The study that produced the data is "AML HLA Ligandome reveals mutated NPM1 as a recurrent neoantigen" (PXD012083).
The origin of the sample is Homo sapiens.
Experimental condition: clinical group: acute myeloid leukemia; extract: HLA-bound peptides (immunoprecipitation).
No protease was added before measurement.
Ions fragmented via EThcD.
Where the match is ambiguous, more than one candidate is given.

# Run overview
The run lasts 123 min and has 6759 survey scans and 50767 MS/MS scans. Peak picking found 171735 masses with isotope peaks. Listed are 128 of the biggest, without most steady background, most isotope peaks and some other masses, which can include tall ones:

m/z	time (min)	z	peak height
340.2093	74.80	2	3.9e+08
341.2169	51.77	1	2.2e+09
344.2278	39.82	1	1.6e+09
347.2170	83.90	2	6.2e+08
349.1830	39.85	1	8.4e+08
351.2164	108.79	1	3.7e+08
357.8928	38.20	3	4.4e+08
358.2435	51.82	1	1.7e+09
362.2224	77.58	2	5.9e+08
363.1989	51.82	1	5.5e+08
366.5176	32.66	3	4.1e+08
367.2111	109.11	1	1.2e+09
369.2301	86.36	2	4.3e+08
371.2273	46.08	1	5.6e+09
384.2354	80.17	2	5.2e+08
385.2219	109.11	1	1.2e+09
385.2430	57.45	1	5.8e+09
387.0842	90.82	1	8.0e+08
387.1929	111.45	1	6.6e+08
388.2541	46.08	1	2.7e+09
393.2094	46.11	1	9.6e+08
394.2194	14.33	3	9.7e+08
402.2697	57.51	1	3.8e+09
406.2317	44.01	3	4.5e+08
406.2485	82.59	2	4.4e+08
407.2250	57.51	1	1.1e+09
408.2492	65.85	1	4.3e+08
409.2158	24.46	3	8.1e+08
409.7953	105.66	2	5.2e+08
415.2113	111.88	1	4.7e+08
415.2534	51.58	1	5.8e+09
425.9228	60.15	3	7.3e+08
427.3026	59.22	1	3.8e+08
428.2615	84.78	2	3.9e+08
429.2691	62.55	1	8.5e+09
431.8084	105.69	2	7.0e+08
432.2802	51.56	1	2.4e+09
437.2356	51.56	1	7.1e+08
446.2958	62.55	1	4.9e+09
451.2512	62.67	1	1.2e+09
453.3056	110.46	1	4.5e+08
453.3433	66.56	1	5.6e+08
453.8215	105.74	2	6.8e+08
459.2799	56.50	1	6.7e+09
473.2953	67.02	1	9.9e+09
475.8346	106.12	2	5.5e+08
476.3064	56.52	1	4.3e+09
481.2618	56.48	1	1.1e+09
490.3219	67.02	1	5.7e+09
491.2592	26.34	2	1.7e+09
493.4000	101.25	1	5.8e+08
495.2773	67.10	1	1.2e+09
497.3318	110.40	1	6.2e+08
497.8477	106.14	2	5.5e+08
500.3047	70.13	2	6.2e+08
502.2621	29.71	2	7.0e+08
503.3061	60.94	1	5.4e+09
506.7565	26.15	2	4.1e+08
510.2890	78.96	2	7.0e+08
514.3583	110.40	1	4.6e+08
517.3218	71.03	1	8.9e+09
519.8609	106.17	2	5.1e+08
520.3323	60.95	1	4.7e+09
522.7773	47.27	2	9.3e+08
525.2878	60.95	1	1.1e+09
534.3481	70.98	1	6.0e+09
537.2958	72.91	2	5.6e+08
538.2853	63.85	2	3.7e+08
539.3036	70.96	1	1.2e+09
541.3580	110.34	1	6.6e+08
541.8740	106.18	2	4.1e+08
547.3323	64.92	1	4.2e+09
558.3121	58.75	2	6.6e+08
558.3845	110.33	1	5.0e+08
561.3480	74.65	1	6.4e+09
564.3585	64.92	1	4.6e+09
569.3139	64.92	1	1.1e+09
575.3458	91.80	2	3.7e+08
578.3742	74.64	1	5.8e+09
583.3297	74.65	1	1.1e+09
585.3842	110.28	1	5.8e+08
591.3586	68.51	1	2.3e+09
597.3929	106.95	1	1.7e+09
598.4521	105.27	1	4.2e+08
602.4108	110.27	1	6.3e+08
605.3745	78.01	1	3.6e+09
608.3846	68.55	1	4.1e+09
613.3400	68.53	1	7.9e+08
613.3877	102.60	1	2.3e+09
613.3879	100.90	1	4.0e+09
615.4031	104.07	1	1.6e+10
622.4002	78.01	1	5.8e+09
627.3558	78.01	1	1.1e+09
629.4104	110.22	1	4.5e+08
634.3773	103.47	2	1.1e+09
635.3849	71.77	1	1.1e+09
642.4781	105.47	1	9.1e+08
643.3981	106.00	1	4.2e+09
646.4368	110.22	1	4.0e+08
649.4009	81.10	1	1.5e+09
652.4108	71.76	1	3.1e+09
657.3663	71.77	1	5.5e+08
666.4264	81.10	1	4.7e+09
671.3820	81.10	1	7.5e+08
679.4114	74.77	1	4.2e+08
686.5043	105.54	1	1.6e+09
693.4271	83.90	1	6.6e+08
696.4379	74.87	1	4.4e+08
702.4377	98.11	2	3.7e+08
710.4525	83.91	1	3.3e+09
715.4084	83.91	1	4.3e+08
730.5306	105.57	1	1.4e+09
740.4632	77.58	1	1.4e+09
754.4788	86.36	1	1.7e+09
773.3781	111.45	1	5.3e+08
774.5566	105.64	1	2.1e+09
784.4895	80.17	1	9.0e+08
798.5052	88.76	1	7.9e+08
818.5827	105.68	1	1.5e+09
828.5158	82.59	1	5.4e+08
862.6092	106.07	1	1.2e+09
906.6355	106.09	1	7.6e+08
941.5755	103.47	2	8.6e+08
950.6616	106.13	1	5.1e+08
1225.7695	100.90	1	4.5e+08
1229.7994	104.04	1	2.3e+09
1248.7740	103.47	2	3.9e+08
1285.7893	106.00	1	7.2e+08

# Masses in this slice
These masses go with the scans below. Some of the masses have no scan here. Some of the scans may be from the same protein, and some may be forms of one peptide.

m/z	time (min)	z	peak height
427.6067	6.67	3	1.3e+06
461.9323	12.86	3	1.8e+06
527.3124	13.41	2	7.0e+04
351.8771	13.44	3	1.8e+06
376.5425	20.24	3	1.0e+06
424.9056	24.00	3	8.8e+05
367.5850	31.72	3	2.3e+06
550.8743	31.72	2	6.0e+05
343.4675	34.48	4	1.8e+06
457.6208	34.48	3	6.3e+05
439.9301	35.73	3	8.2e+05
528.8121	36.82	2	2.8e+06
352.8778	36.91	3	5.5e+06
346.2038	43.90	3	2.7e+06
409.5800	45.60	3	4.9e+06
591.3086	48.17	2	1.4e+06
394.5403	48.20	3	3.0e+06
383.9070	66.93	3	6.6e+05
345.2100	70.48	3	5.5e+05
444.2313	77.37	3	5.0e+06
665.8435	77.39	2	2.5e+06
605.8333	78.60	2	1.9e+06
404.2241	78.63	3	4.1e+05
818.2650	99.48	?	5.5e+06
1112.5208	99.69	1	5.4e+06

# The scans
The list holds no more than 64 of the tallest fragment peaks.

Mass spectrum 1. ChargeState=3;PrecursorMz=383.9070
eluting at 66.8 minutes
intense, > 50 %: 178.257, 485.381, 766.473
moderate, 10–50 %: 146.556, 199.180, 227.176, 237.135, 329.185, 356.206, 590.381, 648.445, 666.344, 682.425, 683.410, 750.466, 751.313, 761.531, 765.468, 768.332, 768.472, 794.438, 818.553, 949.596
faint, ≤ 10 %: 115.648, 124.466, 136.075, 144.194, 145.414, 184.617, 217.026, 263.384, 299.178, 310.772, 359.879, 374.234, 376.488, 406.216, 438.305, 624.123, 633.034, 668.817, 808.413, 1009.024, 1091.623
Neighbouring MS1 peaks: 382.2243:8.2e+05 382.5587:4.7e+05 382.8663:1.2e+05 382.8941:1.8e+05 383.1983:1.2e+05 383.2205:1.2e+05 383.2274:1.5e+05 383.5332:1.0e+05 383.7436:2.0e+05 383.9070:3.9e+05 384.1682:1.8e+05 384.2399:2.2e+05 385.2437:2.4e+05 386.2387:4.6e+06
Peak identities:
y4: 406.216
z6: 666.344
z7 +K: 794.438
b2 +II: 227.176
c4: 485.381
c5 +Y: 648.445
c6 +I: 761.531
c7 +G: 818.553
c8 +M: 949.596
a2: 199.180
imm Y: 136.075
Interpretation: IILKYIGMAK
Confidence in the match: 0.99
From: ADP-ribosylation factor-like protein 6-interacting protein 1 (ARL6IP1, Q15041)

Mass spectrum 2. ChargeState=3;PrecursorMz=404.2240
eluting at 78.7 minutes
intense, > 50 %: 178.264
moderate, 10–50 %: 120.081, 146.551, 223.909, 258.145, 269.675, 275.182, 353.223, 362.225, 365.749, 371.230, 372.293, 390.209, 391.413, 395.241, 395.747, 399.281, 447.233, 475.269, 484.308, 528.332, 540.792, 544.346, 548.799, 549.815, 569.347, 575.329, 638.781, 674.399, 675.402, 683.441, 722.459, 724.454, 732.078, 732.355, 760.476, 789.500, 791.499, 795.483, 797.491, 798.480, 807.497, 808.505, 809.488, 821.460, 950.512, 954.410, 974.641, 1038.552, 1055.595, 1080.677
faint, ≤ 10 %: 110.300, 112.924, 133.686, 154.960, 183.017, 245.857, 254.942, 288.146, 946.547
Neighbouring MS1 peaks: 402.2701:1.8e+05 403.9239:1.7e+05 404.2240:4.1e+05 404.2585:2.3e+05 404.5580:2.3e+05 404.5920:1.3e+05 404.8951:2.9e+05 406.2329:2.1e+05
Peak identities:
z9: 1038.552
c2 +RT: 275.182
c3 +D: 390.209
c4 +G: 447.233
c5 +K: 575.329
c6 +V: 674.399
c7 +F: 821.460
c8^2 +Q: 475.269
c9^2 +F: 548.799
imm F: 120.081
Interpretation: RTDGKVFQFL
Confidence in the match: 0.99
From: Large ribosomal subunit protein eL24 (RPL24, P83731)

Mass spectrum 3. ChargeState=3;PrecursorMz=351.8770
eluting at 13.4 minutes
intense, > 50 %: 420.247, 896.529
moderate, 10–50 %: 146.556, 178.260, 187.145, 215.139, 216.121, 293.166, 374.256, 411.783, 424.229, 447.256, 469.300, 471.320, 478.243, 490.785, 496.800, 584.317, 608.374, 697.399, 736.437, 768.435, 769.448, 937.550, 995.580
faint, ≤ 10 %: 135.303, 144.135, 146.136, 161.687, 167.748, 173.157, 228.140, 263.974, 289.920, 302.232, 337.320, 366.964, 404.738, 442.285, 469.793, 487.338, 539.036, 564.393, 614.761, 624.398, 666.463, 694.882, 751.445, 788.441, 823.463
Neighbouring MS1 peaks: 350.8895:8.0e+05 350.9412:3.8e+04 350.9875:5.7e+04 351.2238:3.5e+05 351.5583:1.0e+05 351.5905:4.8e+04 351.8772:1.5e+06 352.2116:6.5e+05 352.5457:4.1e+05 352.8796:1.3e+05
Peak identities:
y3 +AKR: 374.256
y4 +I: 487.338
y5 +H: 624.398
y7^2 +SQ: 420.247
z4: 471.320
z5 +H: 608.374
z6 +Q: 736.437
z7 +S: 823.463
b2 +TI: 215.139
c4: 447.256
c5 +H: 584.317
c6 +I: 697.399
c7 +A: 768.435
c8 +K: 896.529
a2: 187.145
Interpretation: TISQHIAKR
Confidence in the match: 0.99
From: Globoside alpha-1,3-N-acetylgalactosaminyltransferase 1 (GBGT1, Q8N5D6)

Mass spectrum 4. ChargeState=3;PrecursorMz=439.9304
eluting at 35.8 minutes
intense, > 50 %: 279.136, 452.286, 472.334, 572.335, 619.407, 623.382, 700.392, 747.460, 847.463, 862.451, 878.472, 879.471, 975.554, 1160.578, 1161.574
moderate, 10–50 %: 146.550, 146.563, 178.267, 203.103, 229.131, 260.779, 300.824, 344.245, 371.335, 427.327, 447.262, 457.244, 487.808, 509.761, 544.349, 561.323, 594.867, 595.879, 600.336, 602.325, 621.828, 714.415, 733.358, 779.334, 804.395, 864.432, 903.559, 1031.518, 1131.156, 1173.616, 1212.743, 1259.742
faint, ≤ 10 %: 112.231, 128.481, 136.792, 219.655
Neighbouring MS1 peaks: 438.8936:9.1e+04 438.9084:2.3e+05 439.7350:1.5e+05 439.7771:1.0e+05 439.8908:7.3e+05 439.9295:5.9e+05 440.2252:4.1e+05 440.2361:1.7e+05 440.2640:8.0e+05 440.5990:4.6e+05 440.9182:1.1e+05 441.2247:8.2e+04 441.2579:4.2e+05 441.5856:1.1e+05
Peak identities:
z6: 572.335
z7 +Q: 700.392
z8 +F: 847.463
z9 +K: 975.554
c3 +RAV: 344.245
c4 +K: 472.334
c5 +F: 619.407
c6 +Q: 747.460
c7 +R: 903.559
c7^2: 452.286
c8^2 +A: 487.808
c9^2 +I: 544.349
c10^2 +T: 594.867
c11^2 +G: 623.382
Interpretation: RAVKFQRAITGA
Confidence in the match: 0.99
From: Large ribosomal subunit protein eL24 (RPL24, P83731)

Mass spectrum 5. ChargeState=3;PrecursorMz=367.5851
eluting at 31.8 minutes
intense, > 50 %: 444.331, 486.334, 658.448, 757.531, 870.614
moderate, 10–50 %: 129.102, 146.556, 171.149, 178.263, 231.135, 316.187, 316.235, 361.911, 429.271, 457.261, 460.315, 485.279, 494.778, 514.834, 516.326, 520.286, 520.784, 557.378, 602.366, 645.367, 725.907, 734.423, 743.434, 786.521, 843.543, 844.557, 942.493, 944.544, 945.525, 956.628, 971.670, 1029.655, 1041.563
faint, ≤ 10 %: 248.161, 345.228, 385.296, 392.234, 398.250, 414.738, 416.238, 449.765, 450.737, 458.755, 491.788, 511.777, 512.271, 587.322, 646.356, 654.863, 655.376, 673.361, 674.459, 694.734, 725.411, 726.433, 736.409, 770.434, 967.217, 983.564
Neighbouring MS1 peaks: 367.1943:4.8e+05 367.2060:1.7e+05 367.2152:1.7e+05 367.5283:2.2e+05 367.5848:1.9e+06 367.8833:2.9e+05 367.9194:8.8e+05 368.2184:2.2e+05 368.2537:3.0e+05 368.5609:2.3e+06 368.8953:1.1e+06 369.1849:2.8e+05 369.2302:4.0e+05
Peak identities:
y2 +TK: 248.161
y4 +VI: 460.315
z3 +ITK: 345.228
z5 +IV: 557.378
z7 +KT: 786.521
z8 +G: 843.543
z9 +L: 956.628
c3 +KLG: 316.235
c4 +K: 444.331
c7 +TIV: 757.531
c8 +I: 870.614
c9 +T: 971.670
c9^2: 486.334
y1-H2O: 129.102
y2-NH3: 231.135
z8+H: 844.557
precursor-NH3^3: 361.911
Interpretation: KLGKTIVITK
Confidence in the match: 0.99
From: Zinc finger matrin-type protein 2 (ZMAT2, Q96NC0)

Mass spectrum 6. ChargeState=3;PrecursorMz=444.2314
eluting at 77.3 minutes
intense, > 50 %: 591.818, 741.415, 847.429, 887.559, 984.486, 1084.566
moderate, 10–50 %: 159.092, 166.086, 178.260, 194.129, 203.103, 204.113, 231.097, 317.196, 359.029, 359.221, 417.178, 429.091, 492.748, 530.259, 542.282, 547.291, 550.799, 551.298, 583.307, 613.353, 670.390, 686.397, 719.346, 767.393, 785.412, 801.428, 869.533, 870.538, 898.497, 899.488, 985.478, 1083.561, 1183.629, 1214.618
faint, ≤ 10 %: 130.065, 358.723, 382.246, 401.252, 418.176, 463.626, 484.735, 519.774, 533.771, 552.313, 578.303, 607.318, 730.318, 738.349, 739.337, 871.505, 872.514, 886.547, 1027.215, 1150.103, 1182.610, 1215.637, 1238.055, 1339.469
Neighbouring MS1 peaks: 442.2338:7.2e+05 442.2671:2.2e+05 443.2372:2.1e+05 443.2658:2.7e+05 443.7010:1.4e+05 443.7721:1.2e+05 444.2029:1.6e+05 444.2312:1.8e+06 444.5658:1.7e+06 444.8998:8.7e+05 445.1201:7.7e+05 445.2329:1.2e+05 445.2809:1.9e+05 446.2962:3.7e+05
Peak identities:
y1 +F: 166.086
y6: 686.397
y7 +D: 801.428
y9^2 +WL: 550.799
z5: 613.353
z6 +G: 670.390
z7 +D: 785.412
z8 +L: 898.497
z9 +W: 1084.566
z10^2 +E: 607.318
b2 +TE: 231.097
b3 +W: 417.178
b4 +L: 530.259
b9^2: 533.771
b10^2 +V: 583.307
c4: 547.291
c6 +DG: 719.346
c7 +K: 847.429
c8 +H: 984.486
c8^2: 492.748
c9 +V: 1083.561
c9^2: 542.282
c10 +V: 1182.610
c10^2: 591.818
z10+H: 1214.618
a2: 203.103
imm W: 159.092
y9^2 M+1: 551.298
Interpretation: TEWLDGKHVVF
Confidence in the match: 0.99
From: Peptidyl-prolyl cis-trans isomerase A (PPIA, P62937)

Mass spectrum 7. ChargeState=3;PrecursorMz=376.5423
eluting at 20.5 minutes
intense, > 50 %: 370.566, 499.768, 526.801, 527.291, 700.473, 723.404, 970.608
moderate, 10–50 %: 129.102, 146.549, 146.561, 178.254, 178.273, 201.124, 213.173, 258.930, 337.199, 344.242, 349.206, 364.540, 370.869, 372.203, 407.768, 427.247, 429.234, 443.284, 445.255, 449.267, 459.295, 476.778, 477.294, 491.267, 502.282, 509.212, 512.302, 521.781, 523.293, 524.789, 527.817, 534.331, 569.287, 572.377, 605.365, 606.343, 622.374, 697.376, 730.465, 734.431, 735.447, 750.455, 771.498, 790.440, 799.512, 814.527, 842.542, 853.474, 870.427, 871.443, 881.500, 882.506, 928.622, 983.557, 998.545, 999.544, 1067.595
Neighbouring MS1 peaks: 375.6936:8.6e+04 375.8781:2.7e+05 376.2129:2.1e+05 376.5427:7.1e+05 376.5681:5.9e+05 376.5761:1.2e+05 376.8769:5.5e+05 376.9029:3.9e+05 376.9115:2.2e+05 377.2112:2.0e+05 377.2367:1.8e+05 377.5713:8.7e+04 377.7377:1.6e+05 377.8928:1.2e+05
Peak identities:
y6: 750.455
y7^2 +F: 449.267
z5: 606.343
z6 +K: 734.431
z7 +F: 881.500
b8^2: 491.267
c4: 523.293
c6 +SI: 723.404
c7 +M(+15.99): 870.427
c8 +K: 998.545
c8^2: 499.768
y1-H2O: 129.102
z6+H: 735.447
z8+H: 983.557
precursor-NH3^3: 370.869
Interpretation: ETFKSIM(+15.99)KK
Confidence in the match: 0.99
From: Transcription factor p65 (RELA, Q04206)

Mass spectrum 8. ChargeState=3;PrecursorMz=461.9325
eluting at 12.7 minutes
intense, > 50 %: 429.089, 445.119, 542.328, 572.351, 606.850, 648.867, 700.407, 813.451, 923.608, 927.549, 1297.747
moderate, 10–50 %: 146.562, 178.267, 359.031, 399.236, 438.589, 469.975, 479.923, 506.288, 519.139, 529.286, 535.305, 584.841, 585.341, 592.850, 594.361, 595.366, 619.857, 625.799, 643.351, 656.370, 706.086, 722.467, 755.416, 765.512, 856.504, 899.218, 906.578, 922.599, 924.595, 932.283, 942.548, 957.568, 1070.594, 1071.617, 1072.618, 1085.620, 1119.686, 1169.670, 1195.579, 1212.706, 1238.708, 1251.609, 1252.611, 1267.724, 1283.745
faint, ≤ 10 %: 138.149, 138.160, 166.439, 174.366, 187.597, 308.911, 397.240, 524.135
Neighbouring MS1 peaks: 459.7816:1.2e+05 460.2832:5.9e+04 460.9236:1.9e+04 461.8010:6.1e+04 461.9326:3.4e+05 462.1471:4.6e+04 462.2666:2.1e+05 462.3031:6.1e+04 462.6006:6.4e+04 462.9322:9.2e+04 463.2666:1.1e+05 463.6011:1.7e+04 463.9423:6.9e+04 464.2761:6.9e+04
Peak identities:
y8: 957.568
y9 +Q: 1085.620
y10^2 +V: 592.850
z5: 529.286
z7 +QR: 813.451
z9^2 +QK: 535.305
z10^2 +V: 584.841
z11^2 +Q: 648.867
c5: 572.351
c6 +Q: 700.407
c7 +R: 856.504
c8 +A: 927.549
c9^2 +R: 542.328
c10 +E: 1212.706
c10^2: 606.850
z8+H: 942.548
z10+H: 1169.670
internal REL: 399.236
Interpretation: AQVQKQRARELG
Confidence in the match: 0.99
From: Calpain-1 catalytic subunit (CAPN1, P07384)

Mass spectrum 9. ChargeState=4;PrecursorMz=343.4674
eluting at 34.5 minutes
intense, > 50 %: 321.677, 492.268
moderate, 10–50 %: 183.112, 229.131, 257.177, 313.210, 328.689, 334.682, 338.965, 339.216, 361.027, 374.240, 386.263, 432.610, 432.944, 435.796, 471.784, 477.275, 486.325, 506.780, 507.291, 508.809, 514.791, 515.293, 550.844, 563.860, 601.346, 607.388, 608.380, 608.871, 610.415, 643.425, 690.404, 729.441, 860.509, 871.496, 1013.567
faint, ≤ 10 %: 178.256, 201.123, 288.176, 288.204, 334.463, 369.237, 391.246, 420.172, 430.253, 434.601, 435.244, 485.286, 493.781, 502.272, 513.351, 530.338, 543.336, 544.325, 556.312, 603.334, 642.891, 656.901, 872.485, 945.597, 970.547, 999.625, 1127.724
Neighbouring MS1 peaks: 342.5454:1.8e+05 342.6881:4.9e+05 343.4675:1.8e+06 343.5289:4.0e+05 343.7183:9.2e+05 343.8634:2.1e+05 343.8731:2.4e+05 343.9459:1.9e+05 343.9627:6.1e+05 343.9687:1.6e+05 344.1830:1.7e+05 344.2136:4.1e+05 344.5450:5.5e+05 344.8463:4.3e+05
Peak identities:
y2 +LR: 288.204
z4: 502.272
z5 +V: 601.346
z6 +K: 729.441
z9^2 +KRL: 563.860
c3 +EVK: 374.240
c4 +R: 530.338
c5 +L: 643.425
c6^2 +K: 386.263
c7^2 +V: 435.796
c8^2 +T: 486.325
c9^2 +E: 550.844
c10^2 +L: 607.388
z9+H: 1127.724
b5-H2O: 608.380
b6-NH3^2: 369.237
a2: 201.123
precursor-H2O^4: 338.965
precursor-NH3^4: 339.216
Interpretation: EVKRLKVTELR
Confidence in the match: 0.99
From: Heterogeneous nuclear ribonucleoprotein U-like protein 2 (HNRNPUL2, Q1KMD3)

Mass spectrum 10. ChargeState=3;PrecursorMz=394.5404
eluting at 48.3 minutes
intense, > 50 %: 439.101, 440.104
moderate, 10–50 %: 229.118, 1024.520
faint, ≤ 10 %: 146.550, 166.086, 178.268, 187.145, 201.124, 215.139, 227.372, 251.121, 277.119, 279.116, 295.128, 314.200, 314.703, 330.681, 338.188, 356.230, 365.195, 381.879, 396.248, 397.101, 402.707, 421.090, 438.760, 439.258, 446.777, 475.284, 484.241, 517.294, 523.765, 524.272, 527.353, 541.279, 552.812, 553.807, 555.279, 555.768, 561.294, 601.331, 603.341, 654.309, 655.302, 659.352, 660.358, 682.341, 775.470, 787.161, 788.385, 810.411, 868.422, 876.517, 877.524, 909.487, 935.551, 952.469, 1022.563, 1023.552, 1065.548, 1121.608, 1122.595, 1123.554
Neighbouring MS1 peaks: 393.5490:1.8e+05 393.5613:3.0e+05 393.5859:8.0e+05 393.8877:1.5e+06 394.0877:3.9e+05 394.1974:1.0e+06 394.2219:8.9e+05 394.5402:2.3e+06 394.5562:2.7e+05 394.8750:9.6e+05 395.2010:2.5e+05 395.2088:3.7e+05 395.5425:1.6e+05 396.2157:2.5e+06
Peak identities:
y3 +WRR: 517.294
y5^2 +GT: 338.188
y6^2 +E: 402.707
y7^2 +Y: 484.241
z5: 659.352
z6 +E: 788.385
b2 +TL: 215.139
c4: 524.272
c6 +GT: 682.341
c7 +W: 868.422
c8 +R: 1024.520
z4+H: 603.341
z5+H: 660.358
z7+H: 952.469
z8+H: 1065.548
a2: 187.145
Interpretation: TLYEGTWRR
Confidence in the match: 0.90
From: Calpain-1 catalytic subunit (CAPN1, P07384)

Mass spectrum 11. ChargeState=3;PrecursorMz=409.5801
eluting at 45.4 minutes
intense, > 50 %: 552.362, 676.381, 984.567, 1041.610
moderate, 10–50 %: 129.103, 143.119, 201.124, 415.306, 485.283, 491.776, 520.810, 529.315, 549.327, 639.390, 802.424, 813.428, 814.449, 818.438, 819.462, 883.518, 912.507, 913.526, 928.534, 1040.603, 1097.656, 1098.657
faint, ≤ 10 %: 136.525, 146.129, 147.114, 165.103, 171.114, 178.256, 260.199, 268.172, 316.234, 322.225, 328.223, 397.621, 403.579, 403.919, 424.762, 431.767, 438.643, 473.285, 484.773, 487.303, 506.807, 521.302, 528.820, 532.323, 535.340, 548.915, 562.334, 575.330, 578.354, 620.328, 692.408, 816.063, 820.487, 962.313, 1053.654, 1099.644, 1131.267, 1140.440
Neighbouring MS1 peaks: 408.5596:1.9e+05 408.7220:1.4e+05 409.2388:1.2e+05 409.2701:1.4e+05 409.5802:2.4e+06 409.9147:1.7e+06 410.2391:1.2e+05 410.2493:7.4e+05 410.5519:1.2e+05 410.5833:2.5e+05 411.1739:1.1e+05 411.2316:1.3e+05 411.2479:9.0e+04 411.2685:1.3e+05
Peak identities:
y1 +K: 147.114
y2 +L: 260.199
y6: 692.408
y8 +VH: 928.534
y9^2 +K: 528.820
y10^2 +V: 578.354
z6: 676.381
z7 +H: 813.428
z8 +V: 912.507
z9 +K: 1040.603
z9^2: 520.810
b2 +AV: 171.114
b5 +KVH: 535.340
b5^2: 268.172
c3 +AVK: 316.234
c4 +V: 415.306
c5 +H: 552.362
c6 +S: 639.390
c8 +FP: 883.518
c9 +T: 984.567
c10 +L: 1097.656
c10^2: 549.327
y1-H2O: 129.103
z7+H: 814.449
z9+H: 1041.610
a2: 143.119
precursor-H2O^3: 403.579
Interpretation: AVKVHSFPTLK
Confidence in the match: 0.99
From: Protein disulfide-isomerase (P4HB, P07237)

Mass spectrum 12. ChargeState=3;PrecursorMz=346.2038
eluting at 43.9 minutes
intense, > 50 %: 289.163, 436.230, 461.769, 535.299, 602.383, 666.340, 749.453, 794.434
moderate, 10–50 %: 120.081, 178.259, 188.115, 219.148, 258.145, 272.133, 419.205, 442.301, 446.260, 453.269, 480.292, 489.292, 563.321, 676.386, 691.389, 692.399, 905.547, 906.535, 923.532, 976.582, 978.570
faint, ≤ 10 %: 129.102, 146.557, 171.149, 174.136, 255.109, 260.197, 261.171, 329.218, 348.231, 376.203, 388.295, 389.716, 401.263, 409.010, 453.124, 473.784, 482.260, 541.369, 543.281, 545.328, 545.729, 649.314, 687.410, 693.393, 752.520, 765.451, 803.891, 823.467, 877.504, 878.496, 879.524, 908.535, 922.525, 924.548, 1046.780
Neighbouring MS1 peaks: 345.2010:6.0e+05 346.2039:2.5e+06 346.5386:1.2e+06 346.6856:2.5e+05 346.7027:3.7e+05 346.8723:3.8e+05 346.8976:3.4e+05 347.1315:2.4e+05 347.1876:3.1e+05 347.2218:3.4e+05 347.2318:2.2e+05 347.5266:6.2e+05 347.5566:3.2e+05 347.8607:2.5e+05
Peak identities:
y2 +KL: 260.197
y3 +K: 388.295
z5: 602.383
z6 +F: 749.453
z7 +R: 905.547
b2 +DR: 272.133
b3 +F: 419.205
b5 +VM: 649.314
c2 +DR: 289.163
c3 +F: 436.230
c4 +V: 535.299
c5 +M: 666.340
c6 +K: 794.434
c7 +K: 922.525
c7^2: 461.769
b2-NH3: 255.109
imm F: 120.081
Interpretation: DRFVMKKL
Confidence in the match: 0.99
From: Transferrin receptor protein 1 (TFRC, P02786)

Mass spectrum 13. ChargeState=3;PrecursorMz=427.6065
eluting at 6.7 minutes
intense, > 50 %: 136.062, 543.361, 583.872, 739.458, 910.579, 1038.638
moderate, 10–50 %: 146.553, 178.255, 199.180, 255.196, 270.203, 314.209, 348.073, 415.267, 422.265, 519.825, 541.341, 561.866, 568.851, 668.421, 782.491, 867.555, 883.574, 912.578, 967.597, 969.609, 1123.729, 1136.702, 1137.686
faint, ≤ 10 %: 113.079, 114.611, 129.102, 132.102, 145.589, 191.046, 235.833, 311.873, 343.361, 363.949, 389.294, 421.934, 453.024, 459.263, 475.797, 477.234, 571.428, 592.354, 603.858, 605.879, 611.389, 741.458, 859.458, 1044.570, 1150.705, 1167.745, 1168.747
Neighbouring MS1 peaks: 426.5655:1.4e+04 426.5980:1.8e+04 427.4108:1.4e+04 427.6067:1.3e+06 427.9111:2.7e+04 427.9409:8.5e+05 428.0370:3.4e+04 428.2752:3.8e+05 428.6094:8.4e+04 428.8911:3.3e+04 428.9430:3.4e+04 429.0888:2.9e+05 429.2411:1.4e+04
Peak identities:
y1 +I: 132.102
y8: 883.574
y10^2 +PT: 541.341
z7: 739.458
z8 +K: 867.555
z11 +APT: 1136.702
z11^2: 568.851
c4: 415.267
c5 +K: 543.361
c8 +AAP: 782.491
c9 +K: 910.579
c10 +Q: 1038.638
c10^2: 519.825
c11^2 +K: 583.872
y9-NH3: 967.597
z9+H: 969.609
precursor-NH3^3: 421.934
Interpretation: KAPTKAAPKQKI
Confidence in the match: 0.99
From: Large ribosomal subunit protein eL24 (RPL24, P83731)

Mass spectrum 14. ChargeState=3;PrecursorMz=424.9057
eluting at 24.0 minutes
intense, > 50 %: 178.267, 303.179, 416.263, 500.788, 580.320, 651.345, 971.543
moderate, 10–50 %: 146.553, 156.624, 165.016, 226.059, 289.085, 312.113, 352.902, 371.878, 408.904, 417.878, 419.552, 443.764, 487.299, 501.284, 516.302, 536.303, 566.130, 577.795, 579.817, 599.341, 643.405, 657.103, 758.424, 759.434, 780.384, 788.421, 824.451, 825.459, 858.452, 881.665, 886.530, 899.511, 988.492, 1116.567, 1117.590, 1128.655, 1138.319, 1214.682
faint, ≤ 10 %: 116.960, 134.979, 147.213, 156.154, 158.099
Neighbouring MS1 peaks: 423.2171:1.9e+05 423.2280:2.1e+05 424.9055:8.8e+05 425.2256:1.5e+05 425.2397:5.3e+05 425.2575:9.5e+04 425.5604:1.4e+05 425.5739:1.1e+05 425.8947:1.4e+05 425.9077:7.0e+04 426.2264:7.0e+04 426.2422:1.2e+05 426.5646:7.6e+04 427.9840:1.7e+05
Peak identities:
z8: 858.452
z9 +L: 971.543
c2 +ER: 303.179
c3 +L: 416.263
c4 +A: 487.299
c5 +R: 643.405
c6 +D: 758.424
c7 +K: 886.530
c7^2: 443.764
c8^2 +N: 500.788
c9^2 +A: 536.303
c10^2 +S: 579.817
z10+H: 1128.655
Interpretation: ERLARDKNASL
Confidence in the match: 0.99
From: Pleckstrin homology-like domain family B member 1 (PHLDB1, Q86UU1)

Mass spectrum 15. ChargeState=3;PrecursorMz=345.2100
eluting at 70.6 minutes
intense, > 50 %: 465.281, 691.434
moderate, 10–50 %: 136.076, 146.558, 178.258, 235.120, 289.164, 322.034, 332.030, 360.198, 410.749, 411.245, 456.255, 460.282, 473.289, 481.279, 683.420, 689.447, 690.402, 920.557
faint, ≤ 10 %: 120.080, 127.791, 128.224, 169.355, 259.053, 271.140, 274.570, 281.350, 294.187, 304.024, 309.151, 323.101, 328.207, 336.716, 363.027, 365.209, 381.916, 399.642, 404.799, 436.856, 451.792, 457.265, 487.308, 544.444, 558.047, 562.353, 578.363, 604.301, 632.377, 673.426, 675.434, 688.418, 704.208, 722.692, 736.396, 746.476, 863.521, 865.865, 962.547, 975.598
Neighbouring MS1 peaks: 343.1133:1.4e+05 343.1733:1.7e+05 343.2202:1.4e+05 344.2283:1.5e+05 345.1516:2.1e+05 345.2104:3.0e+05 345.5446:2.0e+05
Peak identities:
y4: 465.281
y5 +L: 578.363
z5: 562.353
z6 +L: 675.434
z7 +A: 746.476
z8^2 +R: 451.792
b4: 456.255
c2 +DR: 289.164
c3 +A: 360.198
c4 +L: 473.289
c6 +LP: 683.420
c7^2 +H: 410.749
c8^2 +V: 460.282
Interpretation: DRALLPHVL
Confidence in the match: 0.99
From: Heterogeneous nuclear ribonucleoprotein U-like protein 2 (HNRNPUL2, Q1KMD3)

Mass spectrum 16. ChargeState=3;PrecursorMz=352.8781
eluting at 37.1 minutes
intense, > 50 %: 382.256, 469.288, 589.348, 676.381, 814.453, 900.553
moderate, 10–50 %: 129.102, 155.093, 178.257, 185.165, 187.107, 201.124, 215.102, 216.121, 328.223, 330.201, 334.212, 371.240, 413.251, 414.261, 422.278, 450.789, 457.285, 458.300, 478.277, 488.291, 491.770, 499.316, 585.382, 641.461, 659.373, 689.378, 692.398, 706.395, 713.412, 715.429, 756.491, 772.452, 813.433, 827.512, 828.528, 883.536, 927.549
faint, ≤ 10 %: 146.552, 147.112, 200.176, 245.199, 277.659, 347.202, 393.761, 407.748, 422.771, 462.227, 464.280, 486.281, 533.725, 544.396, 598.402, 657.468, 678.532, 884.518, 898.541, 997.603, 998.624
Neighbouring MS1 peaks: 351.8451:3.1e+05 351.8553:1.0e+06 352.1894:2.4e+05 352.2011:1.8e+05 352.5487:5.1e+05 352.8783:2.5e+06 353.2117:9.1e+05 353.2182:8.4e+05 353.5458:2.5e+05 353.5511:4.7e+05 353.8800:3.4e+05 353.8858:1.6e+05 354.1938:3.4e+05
Relative to scan 11, the neutral mass is about 170.11 Da lighter. The peaks in common include scan 11's y1, y6, z6 and z7. Moved by the same mass: scan 11's c4 to 245.199 (c2 here), c5 to 382.256 (c3 here), c6 to 469.288 (c4 here), c8 to 713.412 (c6 here), c9 to 814.453 (c7 here).
Peak identities:
y1 +K: 147.112
y4 +PTL: 458.300
y6 +SF: 692.398
z5: 589.348
z6 +S: 676.381
z7 +H: 813.433
c2 +KV: 245.199
c3 +H: 382.256
c4 +S: 469.288
c6 +FP: 713.412
c7 +T: 814.453
c8 +L: 927.549
c8^2: 464.280
y1-H2O: 129.102
a2: 200.176
precursor-NH3^3: 347.202
Interpretation: KVHSFPTLK
Confidence in the match: 0.99
From: Protein disulfide-isomerase (P4HB, P07237)

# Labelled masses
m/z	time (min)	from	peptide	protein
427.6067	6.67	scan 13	KAPTKAAPKQKI	RPL24
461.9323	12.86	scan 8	AQVQKQRARELG	CAPN1
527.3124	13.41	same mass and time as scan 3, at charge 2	TISQHIAKR	GBGT1
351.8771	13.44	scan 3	TISQHIAKR	GBGT1
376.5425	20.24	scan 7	ETFKSIM(+15.99)KK	RELA
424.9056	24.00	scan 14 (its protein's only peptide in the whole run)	ERLARDKNASL	PHLDB1 (rests on one peptide)
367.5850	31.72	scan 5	KLGKTIVITK	ZMAT2
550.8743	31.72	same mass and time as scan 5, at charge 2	KLGKTIVITK	ZMAT2
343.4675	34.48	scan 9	EVKRLKVTELR	HNRNPUL2
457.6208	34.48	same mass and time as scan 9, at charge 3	EVKRLKVTELR	HNRNPUL2
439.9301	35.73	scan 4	RAVKFQRAITGA	RPL24
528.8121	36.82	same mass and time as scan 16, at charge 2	KVHSFPTLK	P4HB
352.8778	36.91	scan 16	KVHSFPTLK	P4HB
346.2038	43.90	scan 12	DRFVMKKL	TFRC
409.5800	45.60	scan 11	AVKVHSFPTLK	P4HB
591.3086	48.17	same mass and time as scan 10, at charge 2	TLYEGTWRR	CAPN1
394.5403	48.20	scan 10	TLYEGTWRR	CAPN1
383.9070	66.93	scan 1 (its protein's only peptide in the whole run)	IILKYIGMAK	ARL6IP1 (rests on one peptide)
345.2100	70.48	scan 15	DRALLPHVL	HNRNPUL2
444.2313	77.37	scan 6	TEWLDGKHVVF	PPIA
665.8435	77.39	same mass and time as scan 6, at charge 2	TEWLDGKHVVF	PPIA
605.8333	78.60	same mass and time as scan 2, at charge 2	RTDGKVFQFL	RPL24
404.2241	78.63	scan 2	RTDGKVFQFL	RPL24
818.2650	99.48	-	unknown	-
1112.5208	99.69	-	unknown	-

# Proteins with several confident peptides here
- Scans 2, 4 and 13: 3 peptides of Large ribosomal subunit protein eL24 (RPL24, P83731). These scans cover residues 23-32, 74-85 and 131-142 of its 157 residues.
- Scans 8 and 10: 2 peptides of Calpain-1 catalytic subunit (CAPN1, P07384). These scans cover residues 16-27 and 369-377 of its 714 residues.
- Scans 9 and 15: 2 peptides of Heterogeneous nuclear ribonucleoprotein U-like protein 2 (HNRNPUL2, Q1KMD3). These scans cover residues 2-12 and 396-404 of its 747 residues.
- Scans 11 and 16: 2 peptides of Protein disulfide-isomerase (P4HB, P07237). These scans cover residues 434-444 of its 508 residues.